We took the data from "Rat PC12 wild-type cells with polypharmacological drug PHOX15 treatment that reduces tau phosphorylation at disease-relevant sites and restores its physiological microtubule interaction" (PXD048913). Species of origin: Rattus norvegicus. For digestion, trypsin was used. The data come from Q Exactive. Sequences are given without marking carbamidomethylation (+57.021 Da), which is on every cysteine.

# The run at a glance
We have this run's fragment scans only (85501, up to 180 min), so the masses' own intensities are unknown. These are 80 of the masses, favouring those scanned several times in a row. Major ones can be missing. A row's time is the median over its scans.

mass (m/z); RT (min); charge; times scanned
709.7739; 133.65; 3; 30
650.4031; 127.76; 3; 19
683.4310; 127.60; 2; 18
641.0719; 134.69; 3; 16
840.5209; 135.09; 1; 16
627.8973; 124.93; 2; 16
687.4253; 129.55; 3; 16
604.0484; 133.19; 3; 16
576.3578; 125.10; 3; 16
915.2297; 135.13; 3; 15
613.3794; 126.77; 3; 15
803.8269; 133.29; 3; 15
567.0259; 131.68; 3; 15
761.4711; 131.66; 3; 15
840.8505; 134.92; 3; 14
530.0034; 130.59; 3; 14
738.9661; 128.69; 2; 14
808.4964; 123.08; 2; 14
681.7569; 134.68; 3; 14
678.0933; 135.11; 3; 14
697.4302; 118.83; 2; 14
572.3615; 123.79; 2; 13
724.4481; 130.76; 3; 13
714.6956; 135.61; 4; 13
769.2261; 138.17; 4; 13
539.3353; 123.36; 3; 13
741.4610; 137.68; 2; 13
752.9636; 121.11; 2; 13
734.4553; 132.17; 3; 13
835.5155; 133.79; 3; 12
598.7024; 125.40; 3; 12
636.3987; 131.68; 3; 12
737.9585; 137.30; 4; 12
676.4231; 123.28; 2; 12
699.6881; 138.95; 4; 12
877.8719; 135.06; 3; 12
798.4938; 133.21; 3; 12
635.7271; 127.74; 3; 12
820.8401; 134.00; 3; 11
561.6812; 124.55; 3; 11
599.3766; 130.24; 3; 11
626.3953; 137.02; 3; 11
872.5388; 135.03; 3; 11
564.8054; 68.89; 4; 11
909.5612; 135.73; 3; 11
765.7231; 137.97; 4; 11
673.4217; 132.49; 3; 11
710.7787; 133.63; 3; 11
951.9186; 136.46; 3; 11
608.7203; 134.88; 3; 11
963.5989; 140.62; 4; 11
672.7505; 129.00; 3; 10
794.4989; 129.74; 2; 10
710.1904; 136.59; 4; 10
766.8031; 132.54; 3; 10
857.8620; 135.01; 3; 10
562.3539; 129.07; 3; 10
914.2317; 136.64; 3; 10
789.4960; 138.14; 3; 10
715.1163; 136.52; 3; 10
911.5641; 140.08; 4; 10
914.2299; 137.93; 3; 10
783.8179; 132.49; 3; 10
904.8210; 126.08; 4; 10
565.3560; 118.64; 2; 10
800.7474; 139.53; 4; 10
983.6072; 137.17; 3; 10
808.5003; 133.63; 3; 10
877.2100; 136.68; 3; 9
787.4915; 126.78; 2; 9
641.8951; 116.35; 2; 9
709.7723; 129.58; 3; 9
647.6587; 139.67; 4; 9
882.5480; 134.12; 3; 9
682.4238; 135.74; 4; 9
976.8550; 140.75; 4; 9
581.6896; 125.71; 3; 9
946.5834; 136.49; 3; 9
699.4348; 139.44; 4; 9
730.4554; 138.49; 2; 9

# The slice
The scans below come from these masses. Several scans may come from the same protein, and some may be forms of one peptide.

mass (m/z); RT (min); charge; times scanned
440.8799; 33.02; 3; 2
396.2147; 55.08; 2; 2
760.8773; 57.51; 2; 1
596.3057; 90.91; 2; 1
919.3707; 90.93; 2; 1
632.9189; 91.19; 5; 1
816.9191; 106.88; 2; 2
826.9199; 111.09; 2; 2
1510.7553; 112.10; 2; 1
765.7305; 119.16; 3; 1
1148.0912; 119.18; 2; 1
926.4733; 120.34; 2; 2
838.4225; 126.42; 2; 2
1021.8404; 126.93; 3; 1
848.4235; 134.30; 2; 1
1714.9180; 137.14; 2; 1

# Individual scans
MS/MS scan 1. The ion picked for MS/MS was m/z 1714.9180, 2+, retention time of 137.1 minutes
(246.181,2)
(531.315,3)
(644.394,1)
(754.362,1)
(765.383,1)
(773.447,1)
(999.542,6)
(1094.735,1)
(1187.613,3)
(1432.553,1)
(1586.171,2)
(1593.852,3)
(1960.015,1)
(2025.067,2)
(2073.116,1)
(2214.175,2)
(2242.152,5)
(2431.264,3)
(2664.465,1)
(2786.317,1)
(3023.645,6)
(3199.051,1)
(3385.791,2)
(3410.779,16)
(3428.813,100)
Annotation: 246.181: y2 | 531.315: y5 | 644.394: y6 | 773.447: y7 | 999.542: y9 | 1187.613: y11 | 2025.067: y19 | 2664.465: y24 | 3023.645: y27 | 1593.852: y28^2 | 765.383: b6 | 3428.813: precursor
Peptide candidates: {"EIYPYVIQELRPTLNELGISTPEELGLDKV": "90%"}

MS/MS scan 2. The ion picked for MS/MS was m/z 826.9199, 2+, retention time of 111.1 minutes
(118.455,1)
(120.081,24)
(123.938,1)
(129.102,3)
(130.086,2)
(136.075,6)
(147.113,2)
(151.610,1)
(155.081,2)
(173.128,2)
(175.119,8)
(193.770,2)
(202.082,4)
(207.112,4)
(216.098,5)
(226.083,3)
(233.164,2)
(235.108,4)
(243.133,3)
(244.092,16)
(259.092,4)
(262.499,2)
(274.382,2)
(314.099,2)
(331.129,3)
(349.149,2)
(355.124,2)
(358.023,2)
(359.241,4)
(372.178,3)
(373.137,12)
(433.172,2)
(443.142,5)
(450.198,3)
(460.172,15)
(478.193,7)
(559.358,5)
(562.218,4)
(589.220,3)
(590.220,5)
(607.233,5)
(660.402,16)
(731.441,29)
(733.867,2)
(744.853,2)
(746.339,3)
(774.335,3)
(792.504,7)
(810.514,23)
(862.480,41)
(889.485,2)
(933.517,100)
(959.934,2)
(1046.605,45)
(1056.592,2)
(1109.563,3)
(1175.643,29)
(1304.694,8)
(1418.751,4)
Annotation: 175.119: y1 | 359.241: y3 | 559.358: y5 | 660.402: y6 | 731.441: y7 | 862.480: y8 | 933.517: y9 | 1046.605: y10 | 1175.643: y11 | 1304.694: y12 | 1418.751: y13 | 235.108: b2 | 349.149: b3 | 478.193: b4 | 607.233: b5 | 589.220: b5-H2O | 774.335: b7-NH3 | 207.112: a2 | 450.198: a4 | 202.082: internal-SN | 216.098: internal-NE-CO | 226.083: internal-NE-H2O | 243.133: internal-EI | 244.092: internal-NE | 259.092: internal-EE | 355.124: internal-NEE-H2O | 372.178: internal-EEI | 373.137: internal-NEE | 120.081: immonium F
Peptide candidates: {"FSNEEIAMATVTALR": "99%"}

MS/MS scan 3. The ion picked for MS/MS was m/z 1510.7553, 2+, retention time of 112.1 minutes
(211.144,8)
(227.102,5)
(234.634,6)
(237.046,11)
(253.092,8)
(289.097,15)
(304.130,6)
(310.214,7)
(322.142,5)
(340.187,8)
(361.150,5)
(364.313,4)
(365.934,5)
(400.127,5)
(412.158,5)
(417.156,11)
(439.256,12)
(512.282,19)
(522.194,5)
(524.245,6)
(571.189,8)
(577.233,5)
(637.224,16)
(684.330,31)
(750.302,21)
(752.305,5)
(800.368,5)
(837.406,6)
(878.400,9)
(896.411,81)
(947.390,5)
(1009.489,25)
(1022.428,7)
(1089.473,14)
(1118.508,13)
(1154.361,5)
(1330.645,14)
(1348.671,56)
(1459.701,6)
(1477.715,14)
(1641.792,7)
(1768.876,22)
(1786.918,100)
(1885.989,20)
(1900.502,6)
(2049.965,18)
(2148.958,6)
Annotation: 512.282: y4 | 684.330: y6 | 896.411: y8 | 1009.489: y9 | 1348.671: y12 | 1477.715: y13 | 1786.918: y16 | 1885.989: y17 | 322.142: b3 | 1022.428: b9 | 878.400: y8-H2O | 1459.701: y13-H2O | 304.130: b3-H2O | 211.144: internal-PI | 227.102: internal-EP | 253.092: internal-DH | 289.097: internal-CQ | 310.214: internal-IVP | 340.187: internal-PEI | 417.156: internal-CQQ | 439.256: internal-PIVE | 522.194: internal-PDGDH | 637.224: internal-PDGDHD
Peptide candidates: {"YASICQQNGIVPIVEPEILPDGDHDLK": "90%"}

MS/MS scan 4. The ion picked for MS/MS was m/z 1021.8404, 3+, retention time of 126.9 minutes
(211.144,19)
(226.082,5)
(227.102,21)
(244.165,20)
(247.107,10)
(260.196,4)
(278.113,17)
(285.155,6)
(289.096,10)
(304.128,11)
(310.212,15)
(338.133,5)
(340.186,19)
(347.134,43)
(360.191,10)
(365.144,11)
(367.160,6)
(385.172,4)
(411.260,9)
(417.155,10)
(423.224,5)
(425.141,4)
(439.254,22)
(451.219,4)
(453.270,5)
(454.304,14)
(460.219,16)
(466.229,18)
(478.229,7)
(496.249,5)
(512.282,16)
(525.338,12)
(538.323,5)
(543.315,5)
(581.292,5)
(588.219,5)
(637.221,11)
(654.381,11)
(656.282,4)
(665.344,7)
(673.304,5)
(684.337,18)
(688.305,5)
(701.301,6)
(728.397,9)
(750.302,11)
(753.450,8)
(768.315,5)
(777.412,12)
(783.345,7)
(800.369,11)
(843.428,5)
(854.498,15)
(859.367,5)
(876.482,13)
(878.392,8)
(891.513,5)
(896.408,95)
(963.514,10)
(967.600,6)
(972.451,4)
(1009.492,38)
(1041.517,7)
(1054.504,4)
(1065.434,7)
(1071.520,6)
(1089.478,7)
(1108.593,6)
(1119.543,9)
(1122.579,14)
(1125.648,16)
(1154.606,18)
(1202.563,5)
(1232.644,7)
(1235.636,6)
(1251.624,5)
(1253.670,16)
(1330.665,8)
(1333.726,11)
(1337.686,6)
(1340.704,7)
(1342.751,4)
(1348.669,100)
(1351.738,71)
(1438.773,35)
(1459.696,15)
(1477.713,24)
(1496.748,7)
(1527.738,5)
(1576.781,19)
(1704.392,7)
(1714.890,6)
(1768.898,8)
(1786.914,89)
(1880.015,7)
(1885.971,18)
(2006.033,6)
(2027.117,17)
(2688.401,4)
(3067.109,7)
Against scan 3, this peptide measures about 43.00 Da heavier. The peaks in common include scan 3's y4, y8, y9, y12, y13, y16 and y17. Moved by the same mass: scan 3's b3 to 365.144, b9 to 1065.434.
Annotation: 260.196: y2 | 512.282: y4 | 896.408: y8 | 1009.492: y9 | 1122.579: y10 | 1251.624: y11 | 1348.669: y12 | 1477.713: y13 | 1576.781: y14 | 1786.914: y16 | 1885.971: y17 | 278.113: b2 | 365.144: b3 | 478.229: b4 | 1065.434: b9 | 878.392: y8-H2O | 496.249: y9-H2O^2 | 1330.665: y12-H2O | 1459.696: y13-H2O | 1768.898: y16-H2O | 347.134: b3-H2O | 460.219: b4-H2O | 211.144: internal-PI | 227.102: internal-EP | 285.155: internal-NGI | 289.096: internal-CQ | 310.212: internal-IVP | 340.186: internal-PEI | 417.155: internal-CQQ | 425.141: internal-DGDH | 439.254: internal-PIVE | 453.270: internal-PEIL | 637.221: internal-PDGDHD | 665.344: internal-PIVEPE
Peptide candidates: {"[Carbamyl]-YASICQQNGIVPIVEPEILPDGDHDLK": "90%"}

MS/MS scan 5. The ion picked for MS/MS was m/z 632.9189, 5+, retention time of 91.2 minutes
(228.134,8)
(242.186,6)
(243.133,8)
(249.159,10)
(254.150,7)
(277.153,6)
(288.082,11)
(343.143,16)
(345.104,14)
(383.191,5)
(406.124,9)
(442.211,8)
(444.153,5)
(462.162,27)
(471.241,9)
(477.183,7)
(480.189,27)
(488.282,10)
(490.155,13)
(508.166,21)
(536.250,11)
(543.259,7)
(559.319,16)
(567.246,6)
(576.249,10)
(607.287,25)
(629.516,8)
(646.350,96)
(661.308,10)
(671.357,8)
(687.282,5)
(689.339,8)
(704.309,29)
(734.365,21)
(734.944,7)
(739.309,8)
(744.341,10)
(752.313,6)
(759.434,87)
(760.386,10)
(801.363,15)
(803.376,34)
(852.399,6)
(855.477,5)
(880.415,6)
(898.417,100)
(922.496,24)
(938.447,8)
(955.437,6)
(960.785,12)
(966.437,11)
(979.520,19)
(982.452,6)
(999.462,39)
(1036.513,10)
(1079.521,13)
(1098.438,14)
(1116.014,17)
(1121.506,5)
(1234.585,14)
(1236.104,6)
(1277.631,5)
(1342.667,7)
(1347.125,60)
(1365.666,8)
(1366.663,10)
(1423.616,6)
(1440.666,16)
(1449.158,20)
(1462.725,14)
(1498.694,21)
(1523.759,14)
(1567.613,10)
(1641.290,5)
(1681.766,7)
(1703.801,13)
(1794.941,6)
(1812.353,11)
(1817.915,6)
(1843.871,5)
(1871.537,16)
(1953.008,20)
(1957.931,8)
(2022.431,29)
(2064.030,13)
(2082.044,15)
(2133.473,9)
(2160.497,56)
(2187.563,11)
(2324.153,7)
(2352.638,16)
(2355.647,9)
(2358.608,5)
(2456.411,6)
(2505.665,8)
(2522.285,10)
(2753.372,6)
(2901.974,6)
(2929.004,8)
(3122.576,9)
Annotation: 536.250: y4 | 607.287: y5 | 744.341: y6 | 801.363: y7 | 898.417: y8 | 999.462: y9 | 1440.666: y13 | 1794.941: y16 | 1953.008: y18 | 2082.044: y19 | 1523.759: y27^2 | 228.134: b2 | 567.246: b5 | 704.309: b6 | 803.376: b7 | 966.437: b8 | 1079.521: b9 | 1277.631: b23^2 | 880.415: y8-H2O | 2064.030: y19-H2O | 938.447: a8 | 629.516: precursor-NH3^5 | 343.143: internal-PNM | 442.211: internal-PNMV | 477.183: internal-SDHH | 543.259: internal-PNMVT
Peptide candidates: {"[Carbamyl]-ALSDHHVYLEGTLLKPNMVTPGHACTQK": "80%"}

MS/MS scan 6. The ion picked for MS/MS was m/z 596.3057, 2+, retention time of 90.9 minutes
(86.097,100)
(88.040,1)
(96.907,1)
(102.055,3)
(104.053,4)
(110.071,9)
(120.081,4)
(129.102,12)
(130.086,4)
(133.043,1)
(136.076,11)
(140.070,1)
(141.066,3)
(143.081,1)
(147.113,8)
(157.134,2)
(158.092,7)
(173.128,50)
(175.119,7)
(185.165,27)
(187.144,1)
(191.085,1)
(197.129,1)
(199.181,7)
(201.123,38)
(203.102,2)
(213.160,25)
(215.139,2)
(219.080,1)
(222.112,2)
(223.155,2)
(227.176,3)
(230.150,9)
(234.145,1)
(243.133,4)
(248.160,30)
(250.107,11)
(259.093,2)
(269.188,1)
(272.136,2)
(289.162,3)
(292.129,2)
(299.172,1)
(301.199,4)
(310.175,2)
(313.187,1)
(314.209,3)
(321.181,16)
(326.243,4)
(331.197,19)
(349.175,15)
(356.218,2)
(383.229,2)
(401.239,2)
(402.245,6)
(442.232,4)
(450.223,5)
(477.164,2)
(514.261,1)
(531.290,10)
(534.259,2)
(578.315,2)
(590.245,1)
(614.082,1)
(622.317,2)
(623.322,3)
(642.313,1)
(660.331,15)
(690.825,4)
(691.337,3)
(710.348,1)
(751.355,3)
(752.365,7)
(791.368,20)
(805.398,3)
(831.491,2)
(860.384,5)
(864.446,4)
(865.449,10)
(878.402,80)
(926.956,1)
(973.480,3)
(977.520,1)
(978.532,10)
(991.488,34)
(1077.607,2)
Annotation: 175.119: y1 | 289.162: y2 | 402.245: y3 | 531.290: y4 | 660.331: y5 | 791.368: y6 | 878.402: y7 | 991.488: y8 | 201.123: b2 | 314.209: b3 | 401.239: b4 | 158.092: y1-NH3 | 272.136: y2-NH3 | 642.313: y5-H2O | 860.384: y7-H2O | 973.480: y8-H2O | 383.229: b4-H2O | 173.128: a2 | 191.085: internal-SM-CO | 199.181: internal-LI-CO | 215.139: internal-EI-CO | 219.080: internal-SM | 227.176: internal-LI | 243.133: internal-EI | 259.093: internal-EE | 477.164: internal-SMEE | 86.097: immonium L/I | 102.055: immonium E | 104.053: immonium M
Peptide candidates: {"SLISMEEINR": "99%"}

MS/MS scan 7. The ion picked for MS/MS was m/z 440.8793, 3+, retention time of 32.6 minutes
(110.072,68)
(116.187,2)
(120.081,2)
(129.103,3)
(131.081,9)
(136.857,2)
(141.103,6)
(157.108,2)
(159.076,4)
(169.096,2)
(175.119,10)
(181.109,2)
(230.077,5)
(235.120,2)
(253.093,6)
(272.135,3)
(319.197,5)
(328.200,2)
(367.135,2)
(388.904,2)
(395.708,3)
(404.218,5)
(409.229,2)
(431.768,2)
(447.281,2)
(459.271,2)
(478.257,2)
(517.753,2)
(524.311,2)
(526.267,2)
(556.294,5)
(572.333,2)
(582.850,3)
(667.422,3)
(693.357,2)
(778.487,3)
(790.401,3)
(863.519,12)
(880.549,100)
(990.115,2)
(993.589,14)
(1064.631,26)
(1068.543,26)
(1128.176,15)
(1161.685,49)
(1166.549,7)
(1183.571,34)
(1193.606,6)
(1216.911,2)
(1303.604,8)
Annotation: 175.119: y1 | 404.218: y6^2 | 1068.543: y8 | 1183.571: y9 | 253.093: b2 | 367.135: b3 | 157.108: y1-H2O | 556.294: y4-NH3 | 693.357: y5-NH3 | 790.401: y6-NH3 | 395.708: y6-NH3^2 | 526.267: y8-NH3^2 | 1166.549: y9-NH3 | 110.072: immonium H | 120.081: immonium F
Peptide candidates: {"HDNFPHNQRR": "90%"}

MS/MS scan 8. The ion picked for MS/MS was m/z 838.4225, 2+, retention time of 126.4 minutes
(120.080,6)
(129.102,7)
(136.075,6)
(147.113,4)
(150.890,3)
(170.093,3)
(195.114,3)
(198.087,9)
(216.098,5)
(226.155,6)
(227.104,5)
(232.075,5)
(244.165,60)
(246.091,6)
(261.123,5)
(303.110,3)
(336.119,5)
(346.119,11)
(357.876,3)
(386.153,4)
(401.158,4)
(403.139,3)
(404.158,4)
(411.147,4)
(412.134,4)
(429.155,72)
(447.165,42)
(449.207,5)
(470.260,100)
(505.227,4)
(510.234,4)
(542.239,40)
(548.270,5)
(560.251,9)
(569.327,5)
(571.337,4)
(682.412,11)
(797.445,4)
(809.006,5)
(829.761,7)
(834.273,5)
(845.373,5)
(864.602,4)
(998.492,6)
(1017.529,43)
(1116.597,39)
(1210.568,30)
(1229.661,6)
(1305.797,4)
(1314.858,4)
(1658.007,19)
Annotation: 147.113: y1 | 244.165: y2 | 470.260: y4 | 569.327: y5 | 682.412: y6 | 797.445: y7 | 1017.529: y9 | 1116.597: y10 | 1229.661: y11 | 232.075: b2 | 346.119: b3 | 447.165: b4 | 560.251: b5 | 129.102: y1-H2O | 226.155: y2-H2O | 429.155: b4-H2O | 542.239: b5-H2O | 198.087: internal-NT-H2O | 216.098: internal-NT | 227.104: internal-PE | 246.091: internal-MN | 336.119: internal-GYD | 136.075: immonium Y
Peptide candidates: {"[Carbamyl]-GMNTLVGYDLVPEPK": "90%"}

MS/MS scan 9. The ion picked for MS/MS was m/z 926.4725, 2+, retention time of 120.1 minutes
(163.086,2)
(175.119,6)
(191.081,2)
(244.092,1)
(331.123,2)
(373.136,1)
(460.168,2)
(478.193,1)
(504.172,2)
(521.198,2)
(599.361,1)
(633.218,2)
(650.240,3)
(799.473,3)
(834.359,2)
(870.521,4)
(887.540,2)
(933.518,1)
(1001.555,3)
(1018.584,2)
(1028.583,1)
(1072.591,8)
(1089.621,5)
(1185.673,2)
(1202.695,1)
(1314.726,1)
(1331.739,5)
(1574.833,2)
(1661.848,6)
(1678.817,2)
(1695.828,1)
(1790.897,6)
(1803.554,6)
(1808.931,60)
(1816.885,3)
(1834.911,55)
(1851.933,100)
Annotation: 175.119: y1 | 887.540: y8 | 1018.584: y9 | 1089.621: y10 | 1202.695: y11 | 1331.739: y12 | 1574.833: y14 | 1661.848: y15 | 191.081: b1 | 521.198: b4 | 650.240: b5 | 834.359: b7 | 599.361: y5-NH3 | 799.473: y7-NH3 | 870.521: y8-NH3 | 1001.555: y9-NH3 | 1072.591: y10-NH3 | 1185.673: y11-NH3 | 1314.726: y12-NH3 | 504.172: b4-NH3 | 633.218: b5-NH3 | 163.086: a1 | 1851.933: precursor | 331.123: internal-SNE | 373.136: internal-NEE | 460.168: internal-SNEE
Peptide candidates: {"[Carbamyl]-FSNEEIAMATVTALRR": "85%"}

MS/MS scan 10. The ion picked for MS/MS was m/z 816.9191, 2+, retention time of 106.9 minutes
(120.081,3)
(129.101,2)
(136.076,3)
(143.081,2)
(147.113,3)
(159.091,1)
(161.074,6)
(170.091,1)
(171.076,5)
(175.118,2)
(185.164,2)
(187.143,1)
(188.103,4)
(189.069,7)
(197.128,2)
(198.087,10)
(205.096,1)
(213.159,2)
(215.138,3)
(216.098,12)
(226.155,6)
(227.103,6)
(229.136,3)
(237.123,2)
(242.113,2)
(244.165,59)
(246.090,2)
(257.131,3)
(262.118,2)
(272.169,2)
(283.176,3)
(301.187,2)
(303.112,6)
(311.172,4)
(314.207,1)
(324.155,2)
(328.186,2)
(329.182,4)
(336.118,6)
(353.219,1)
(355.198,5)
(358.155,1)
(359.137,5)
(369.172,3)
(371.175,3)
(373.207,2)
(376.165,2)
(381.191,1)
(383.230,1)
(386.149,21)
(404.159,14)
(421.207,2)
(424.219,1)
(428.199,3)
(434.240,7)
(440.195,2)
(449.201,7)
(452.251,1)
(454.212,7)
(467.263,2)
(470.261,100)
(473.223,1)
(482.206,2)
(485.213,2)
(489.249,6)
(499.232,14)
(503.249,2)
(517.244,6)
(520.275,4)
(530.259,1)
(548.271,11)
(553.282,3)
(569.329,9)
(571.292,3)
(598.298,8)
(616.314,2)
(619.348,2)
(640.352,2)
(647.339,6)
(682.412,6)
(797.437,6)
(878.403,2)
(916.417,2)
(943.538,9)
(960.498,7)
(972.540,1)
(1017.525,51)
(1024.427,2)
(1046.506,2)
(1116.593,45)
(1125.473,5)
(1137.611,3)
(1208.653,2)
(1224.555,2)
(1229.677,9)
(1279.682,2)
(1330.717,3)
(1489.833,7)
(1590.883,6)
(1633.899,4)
Relative to scan 8, this peptide measures about 43.01 Da lighter. The peaks in common include that scan's y2, y4, y5, y6, y7, y9, y10 and y11. Shifted by that mass: scan 8's b2 to 189.069, b3 to 303.112, b4 to 404.159, b5 to 517.244.
Annotation: 147.113: y1 | 244.165: y2 | 373.207: y3 | 470.261: y4 | 569.329: y5 | 682.412: y6 | 797.437: y7 | 960.498: y8 | 1017.525: y9 | 1116.593: y10 | 1229.677: y11 | 1330.717: y12 | 189.069: b2 | 303.112: b3 | 404.159: b4 | 517.244: b5 | 616.314: b6 | 129.101: y1-H2O | 226.155: y2-H2O | 355.198: y3-H2O | 452.251: y4-H2O | 386.149: b4-H2O | 499.232: b5-H2O | 598.298: b6-H2O | 1046.506: b10-H2O | 161.074: a2 | 376.165: a4 | 489.249: a5 | 185.164: internal-LV-CO | 187.143: internal-TL-CO | 188.103: internal-NT-CO | 197.128: internal-VP | 198.087: internal-NT-H2O | 213.159: internal-LV | 215.138: internal-TL | 216.098: internal-NT | 227.103: internal-PE | 246.090: internal-MN | 311.172: internal-NTL-H2O | 314.207: internal-TLV | 324.155: internal-PEP | 328.186: internal-DLV | 329.182: internal-NTL | 336.118: internal-GYD | 449.201: internal-GYDL | 136.076: immonium Y
Peptide candidates: {"GMNTLVGYDLVPEPK": "99%"}

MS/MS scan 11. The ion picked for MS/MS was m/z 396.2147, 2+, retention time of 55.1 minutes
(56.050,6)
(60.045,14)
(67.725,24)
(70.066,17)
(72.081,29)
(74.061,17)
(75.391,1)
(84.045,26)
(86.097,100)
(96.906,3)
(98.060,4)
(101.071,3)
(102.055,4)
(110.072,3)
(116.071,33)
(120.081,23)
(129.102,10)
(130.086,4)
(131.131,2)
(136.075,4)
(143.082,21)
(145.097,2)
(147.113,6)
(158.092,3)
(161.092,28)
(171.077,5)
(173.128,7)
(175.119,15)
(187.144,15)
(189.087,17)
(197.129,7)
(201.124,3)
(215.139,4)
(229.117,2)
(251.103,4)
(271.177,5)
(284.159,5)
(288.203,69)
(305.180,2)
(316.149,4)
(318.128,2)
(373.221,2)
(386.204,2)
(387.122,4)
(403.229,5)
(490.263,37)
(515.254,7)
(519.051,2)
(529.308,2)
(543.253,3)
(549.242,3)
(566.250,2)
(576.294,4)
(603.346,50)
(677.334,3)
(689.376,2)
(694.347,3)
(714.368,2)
Annotation: 175.119: y1 | 288.203: y2 | 403.229: y3 | 490.263: y4 | 603.346: y5 | 189.087: b2 | 158.092: y1-NH3 | 271.177: y2-NH3 | 386.204: y3-NH3 | 171.077: b2-H2O | 284.159: b3-H2O | 60.045: a1 | 161.092: a2 | 173.128: internal-LS-CO | 187.144: internal-TL-CO | 197.129: internal-TL-H2O | 201.124: internal-LS | 215.139: internal-TL | 229.117: internal-DL | 316.149: internal-LSD | 74.061: immonium T | 86.097: immonium L/I
Peptide candidates: {"STLSDLR": "99%"}

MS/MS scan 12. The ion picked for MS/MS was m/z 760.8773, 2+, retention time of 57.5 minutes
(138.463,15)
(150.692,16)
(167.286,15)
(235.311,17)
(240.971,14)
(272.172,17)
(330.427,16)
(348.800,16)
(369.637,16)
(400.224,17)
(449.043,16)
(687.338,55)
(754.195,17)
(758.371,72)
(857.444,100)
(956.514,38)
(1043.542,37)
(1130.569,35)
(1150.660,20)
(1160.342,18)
Annotation: 272.172: y2 | 400.224: y3 | 687.338: y6 | 758.371: y7 | 857.444: y8 | 956.514: y9 | 1043.542: y10 | 1130.569: y11
Peptide candidates: {"TSTTSSVVASAEQPR": "90%"}

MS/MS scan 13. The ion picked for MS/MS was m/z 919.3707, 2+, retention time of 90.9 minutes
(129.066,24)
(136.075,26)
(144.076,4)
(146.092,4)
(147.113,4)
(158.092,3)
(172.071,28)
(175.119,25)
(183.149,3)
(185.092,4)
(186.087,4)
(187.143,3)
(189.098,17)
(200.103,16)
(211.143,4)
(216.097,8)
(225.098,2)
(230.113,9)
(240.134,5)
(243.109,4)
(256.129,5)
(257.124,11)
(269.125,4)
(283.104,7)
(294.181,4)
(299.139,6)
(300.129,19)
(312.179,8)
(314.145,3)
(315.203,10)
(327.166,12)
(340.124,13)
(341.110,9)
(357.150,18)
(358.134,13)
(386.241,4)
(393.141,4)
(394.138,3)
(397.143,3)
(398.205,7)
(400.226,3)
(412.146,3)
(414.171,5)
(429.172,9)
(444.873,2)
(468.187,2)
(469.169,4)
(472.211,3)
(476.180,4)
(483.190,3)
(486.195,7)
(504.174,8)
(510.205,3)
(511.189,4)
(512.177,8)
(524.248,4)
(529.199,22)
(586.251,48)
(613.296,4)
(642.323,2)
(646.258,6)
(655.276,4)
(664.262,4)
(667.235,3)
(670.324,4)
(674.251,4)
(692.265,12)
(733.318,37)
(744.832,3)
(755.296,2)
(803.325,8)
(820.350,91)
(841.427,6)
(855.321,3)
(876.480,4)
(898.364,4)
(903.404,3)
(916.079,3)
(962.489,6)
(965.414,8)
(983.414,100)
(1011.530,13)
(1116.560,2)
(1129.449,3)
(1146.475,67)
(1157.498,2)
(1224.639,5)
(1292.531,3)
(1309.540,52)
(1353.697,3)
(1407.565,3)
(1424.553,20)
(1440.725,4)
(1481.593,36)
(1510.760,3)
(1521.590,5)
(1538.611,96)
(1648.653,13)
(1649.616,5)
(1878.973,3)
Annotation: 175.119: y1 | 312.179: y2 | 472.211: y3 | 586.251: y5 | 733.318: y6 | 820.350: y7 | 983.414: y8 | 1146.475: y9 | 1309.540: y10 | 655.276: y10^2 | 1424.553: y11 | 1481.593: y12 | 1538.611: y13 | 172.071: b2 | 300.129: b3 | 357.150: b4 | 414.171: b5 | 529.199: b6 | 692.265: b7 | 855.321: b8 | 158.092: y1-NH3 | 803.325: y7-NH3 | 965.414: y8-H2O | 1129.449: y9-NH3 | 1292.531: y10-NH3 | 646.258: y10-H2O^2 | 1521.590: y13-NH3 | 1648.653: y14-H2O | 283.104: b3-NH3 | 340.124: b4-NH3 | 397.143: b5-NH3 | 511.189: b6-H2O | 512.177: b6-NH3 | 674.251: b7-H2O | 144.076: a2 | 186.087: internal-QG | 200.103: internal-AQ | 243.109: internal-QGG | 257.124: internal-AQG | 314.145: internal-AQGG | 358.134: internal-QGGD | 393.141: internal-GGDY | 136.075: immonium Y
Peptide candidates: {"[Carbamyl]-GAQGGDYYYSFGGCHR": "80%"}

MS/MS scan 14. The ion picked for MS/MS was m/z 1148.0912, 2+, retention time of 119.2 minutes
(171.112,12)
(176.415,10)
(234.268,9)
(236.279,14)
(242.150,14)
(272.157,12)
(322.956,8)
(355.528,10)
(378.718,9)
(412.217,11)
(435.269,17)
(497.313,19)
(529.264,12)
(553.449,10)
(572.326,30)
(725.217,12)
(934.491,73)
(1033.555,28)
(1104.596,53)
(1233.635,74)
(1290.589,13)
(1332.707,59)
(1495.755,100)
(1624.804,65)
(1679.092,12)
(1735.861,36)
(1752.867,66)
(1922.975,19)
Annotation: 435.269: y3 | 572.326: y4 | 934.491: y7 | 1033.555: y8 | 1104.596: y9 | 1233.635: y10 | 1332.707: y11 | 1495.755: y12 | 1624.804: y13 | 1752.867: y14 | 1922.975: y16 | 171.112: b2 | 272.157: b3 | 1735.861: y14-NH3 | 412.217: b5-H2O | 242.150: internal-LQ
Peptide candidates: {"AVTTGLQEYVEAVSFQHFIR": "99%"}

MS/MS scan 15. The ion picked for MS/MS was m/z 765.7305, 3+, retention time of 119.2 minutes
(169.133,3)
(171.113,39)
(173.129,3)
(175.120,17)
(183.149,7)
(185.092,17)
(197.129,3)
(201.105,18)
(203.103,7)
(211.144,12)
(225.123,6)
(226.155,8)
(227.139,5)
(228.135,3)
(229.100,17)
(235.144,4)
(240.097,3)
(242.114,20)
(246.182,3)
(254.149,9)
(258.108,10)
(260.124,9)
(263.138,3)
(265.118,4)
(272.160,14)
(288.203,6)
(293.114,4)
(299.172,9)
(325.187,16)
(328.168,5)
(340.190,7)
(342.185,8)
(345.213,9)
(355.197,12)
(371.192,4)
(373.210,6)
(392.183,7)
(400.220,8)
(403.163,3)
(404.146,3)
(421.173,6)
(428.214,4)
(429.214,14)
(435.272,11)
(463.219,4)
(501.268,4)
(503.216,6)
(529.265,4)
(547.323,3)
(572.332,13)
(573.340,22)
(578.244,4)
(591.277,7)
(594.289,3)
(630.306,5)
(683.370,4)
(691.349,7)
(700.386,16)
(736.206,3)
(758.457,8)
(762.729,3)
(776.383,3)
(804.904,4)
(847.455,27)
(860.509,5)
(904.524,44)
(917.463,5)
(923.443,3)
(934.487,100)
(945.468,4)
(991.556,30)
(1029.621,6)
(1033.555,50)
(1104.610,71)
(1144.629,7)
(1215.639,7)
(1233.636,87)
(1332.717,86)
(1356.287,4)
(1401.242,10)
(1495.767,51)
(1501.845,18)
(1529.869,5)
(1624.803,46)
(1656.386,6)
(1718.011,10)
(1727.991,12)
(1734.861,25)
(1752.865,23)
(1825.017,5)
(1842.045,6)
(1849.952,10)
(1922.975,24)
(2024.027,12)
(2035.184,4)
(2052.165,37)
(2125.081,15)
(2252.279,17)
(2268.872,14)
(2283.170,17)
The same neutral mass as scan 14, at another charge and at about the same time. Shared peaks include scan 14's y8, y9, y10, y11, y12, y13, y14 and y16.
Annotation: 175.120: y1 | 288.203: y2 | 435.272: y3 | 572.332: y4 | 700.386: y5 | 847.455: y6 | 934.487: y7 | 1033.555: y8 | 1104.610: y9 | 1233.636: y10 | 1332.717: y11 | 1495.767: y12 | 1624.803: y13 | 1752.865: y14 | 1922.975: y16 | 2024.027: y17 | 2125.081: y18 | 171.113: b2 | 272.160: b3 | 373.210: b4 | 683.370: y5-NH3 | 342.185: y5-NH3^2 | 917.463: y7-NH3 | 1215.639: y10-H2O | 1734.861: y14-H2O | 254.149: b3-H2O | 355.197: b4-H2O | 945.468: b9-H2O | 345.213: a4 | 185.092: internal-TT-H2O | 203.103: internal-TT | 235.144: internal-YV-CO | 240.097: internal-QE-H2O | 242.114: internal-TTG-H2O | 258.108: internal-QE | 260.124: internal-TTG | 263.138: internal-YV | 265.118: internal-EY-CO | 293.114: internal-EY | 299.172: internal-GLQ | 371.192: internal-LQE | 392.183: internal-EYV | 400.220: internal-TGLQ | 403.163: internal-QEY-H2O | 421.173: internal-QEY | 428.214: internal-GLQE | 463.219: internal-YVEA
Peptide candidates: {"AVTTGLQEYVEAVSFQHFIR": "99%"}

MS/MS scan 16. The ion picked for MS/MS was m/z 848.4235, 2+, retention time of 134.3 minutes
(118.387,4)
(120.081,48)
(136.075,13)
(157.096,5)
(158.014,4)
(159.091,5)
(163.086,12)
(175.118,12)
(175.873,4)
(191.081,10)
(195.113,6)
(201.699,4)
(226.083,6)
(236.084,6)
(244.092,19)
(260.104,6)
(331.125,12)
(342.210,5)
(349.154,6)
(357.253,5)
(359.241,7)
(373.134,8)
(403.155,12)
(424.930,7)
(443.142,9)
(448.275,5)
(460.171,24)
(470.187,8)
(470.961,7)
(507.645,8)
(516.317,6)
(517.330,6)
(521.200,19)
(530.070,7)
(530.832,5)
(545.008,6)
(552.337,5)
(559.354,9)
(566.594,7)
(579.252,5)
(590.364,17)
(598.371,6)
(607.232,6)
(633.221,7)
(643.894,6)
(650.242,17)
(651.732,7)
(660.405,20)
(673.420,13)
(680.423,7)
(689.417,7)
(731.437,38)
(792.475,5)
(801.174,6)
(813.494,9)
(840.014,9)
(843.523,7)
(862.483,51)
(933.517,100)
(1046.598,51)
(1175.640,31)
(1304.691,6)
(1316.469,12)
Compared with scan 2, this peptide measures about 43.01 Da heavier. Shared peaks include that scan's y5, y6, y7, y8, y9, y10, y11 and y12. Shifted by that mass: that scan's b4 to 521.200, b5 to 650.242.
Annotation: 175.118: y1 | 359.241: y3 | 559.354: y5 | 660.405: y6 | 731.437: y7 | 862.483: y8 | 933.517: y9 | 1046.598: y10 | 1175.640: y11 | 1304.691: y12 | 191.081: b1 | 521.200: b4 | 650.242: b5 | 342.210: y3-NH3 | 260.104: b2-H2O | 633.221: b5-NH3 | 163.086: a1 | 226.083: internal-NE-H2O | 244.092: internal-NE | 331.125: internal-SNE | 373.134: internal-NEE | 120.081: immonium F
Peptide candidates: {"[Carbamyl]-FSNEEIAMATVTALR": "90%"}

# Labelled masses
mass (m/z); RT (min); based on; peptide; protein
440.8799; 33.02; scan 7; HDNFPHNQRR; Tsnax
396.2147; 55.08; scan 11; STLSDLR; Srxn1
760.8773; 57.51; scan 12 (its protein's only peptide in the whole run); TSTTSSVVASAEQPR; Ppp1r2 (rests on one peptide)
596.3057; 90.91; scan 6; SLISMEEINR; Tsnax
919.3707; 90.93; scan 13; [Carbamyl]-GAQGGDYYYSFGGCHR (uncertain); Srxn1, if the peptide is right
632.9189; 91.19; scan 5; [Carbamyl]-ALSDHHVYLEGTLLKPNMVTPGHACTQK (uncertain); Aldoa, if the peptide is right
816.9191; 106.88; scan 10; GMNTLVGYDLVPEPK; Cox5a
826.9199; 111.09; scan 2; FSNEEIAMATVTALR; Aldoa
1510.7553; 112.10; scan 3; YASICQQNGIVPIVEPEILPDGDHDLK; Aldoa (or a close relative)
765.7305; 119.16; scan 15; AVTTGLQEYVEAVSFQHFIR; Tsnax
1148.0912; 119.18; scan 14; AVTTGLQEYVEAVSFQHFIR; Tsnax
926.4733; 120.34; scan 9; [Carbamyl]-FSNEEIAMATVTALRR; Aldoa
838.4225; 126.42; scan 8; [Carbamyl]-GMNTLVGYDLVPEPK; Cox5a
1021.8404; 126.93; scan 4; [Carbamyl]-YASICQQNGIVPIVEPEILPDGDHDLK; Aldoa (or a close relative)
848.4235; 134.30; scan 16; [Carbamyl]-FSNEEIAMATVTALR; Aldoa
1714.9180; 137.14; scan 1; EIYPYVIQELRPTLNELGISTPEELGLDKV; Cox5a

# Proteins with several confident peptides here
- Scans 1, 8 and 10: 2 peptides of Cytochrome c oxidase subunit 5A, mitochondrial (Cox5a, P11240). These scans cover residues 69-83 and 117-146 of its 146 residues.
- Scans 2, 3, 4, 9 and 16: 3 peptides of Fructose-bisphosphate aldolase A (Aldoa, P05065). These scans cover residues 174-200 and 244-259 of its 364 residues. 1 of the peptides could also come from a close relative. Scan 5 may belong here too.
- Scans 6, 7, 14 and 15: 3 peptides of Translin-associated protein X (Tsnax, Q9JHB5). These scans cover residues 15-24, 119-138 and 141-150 of its 290 residues.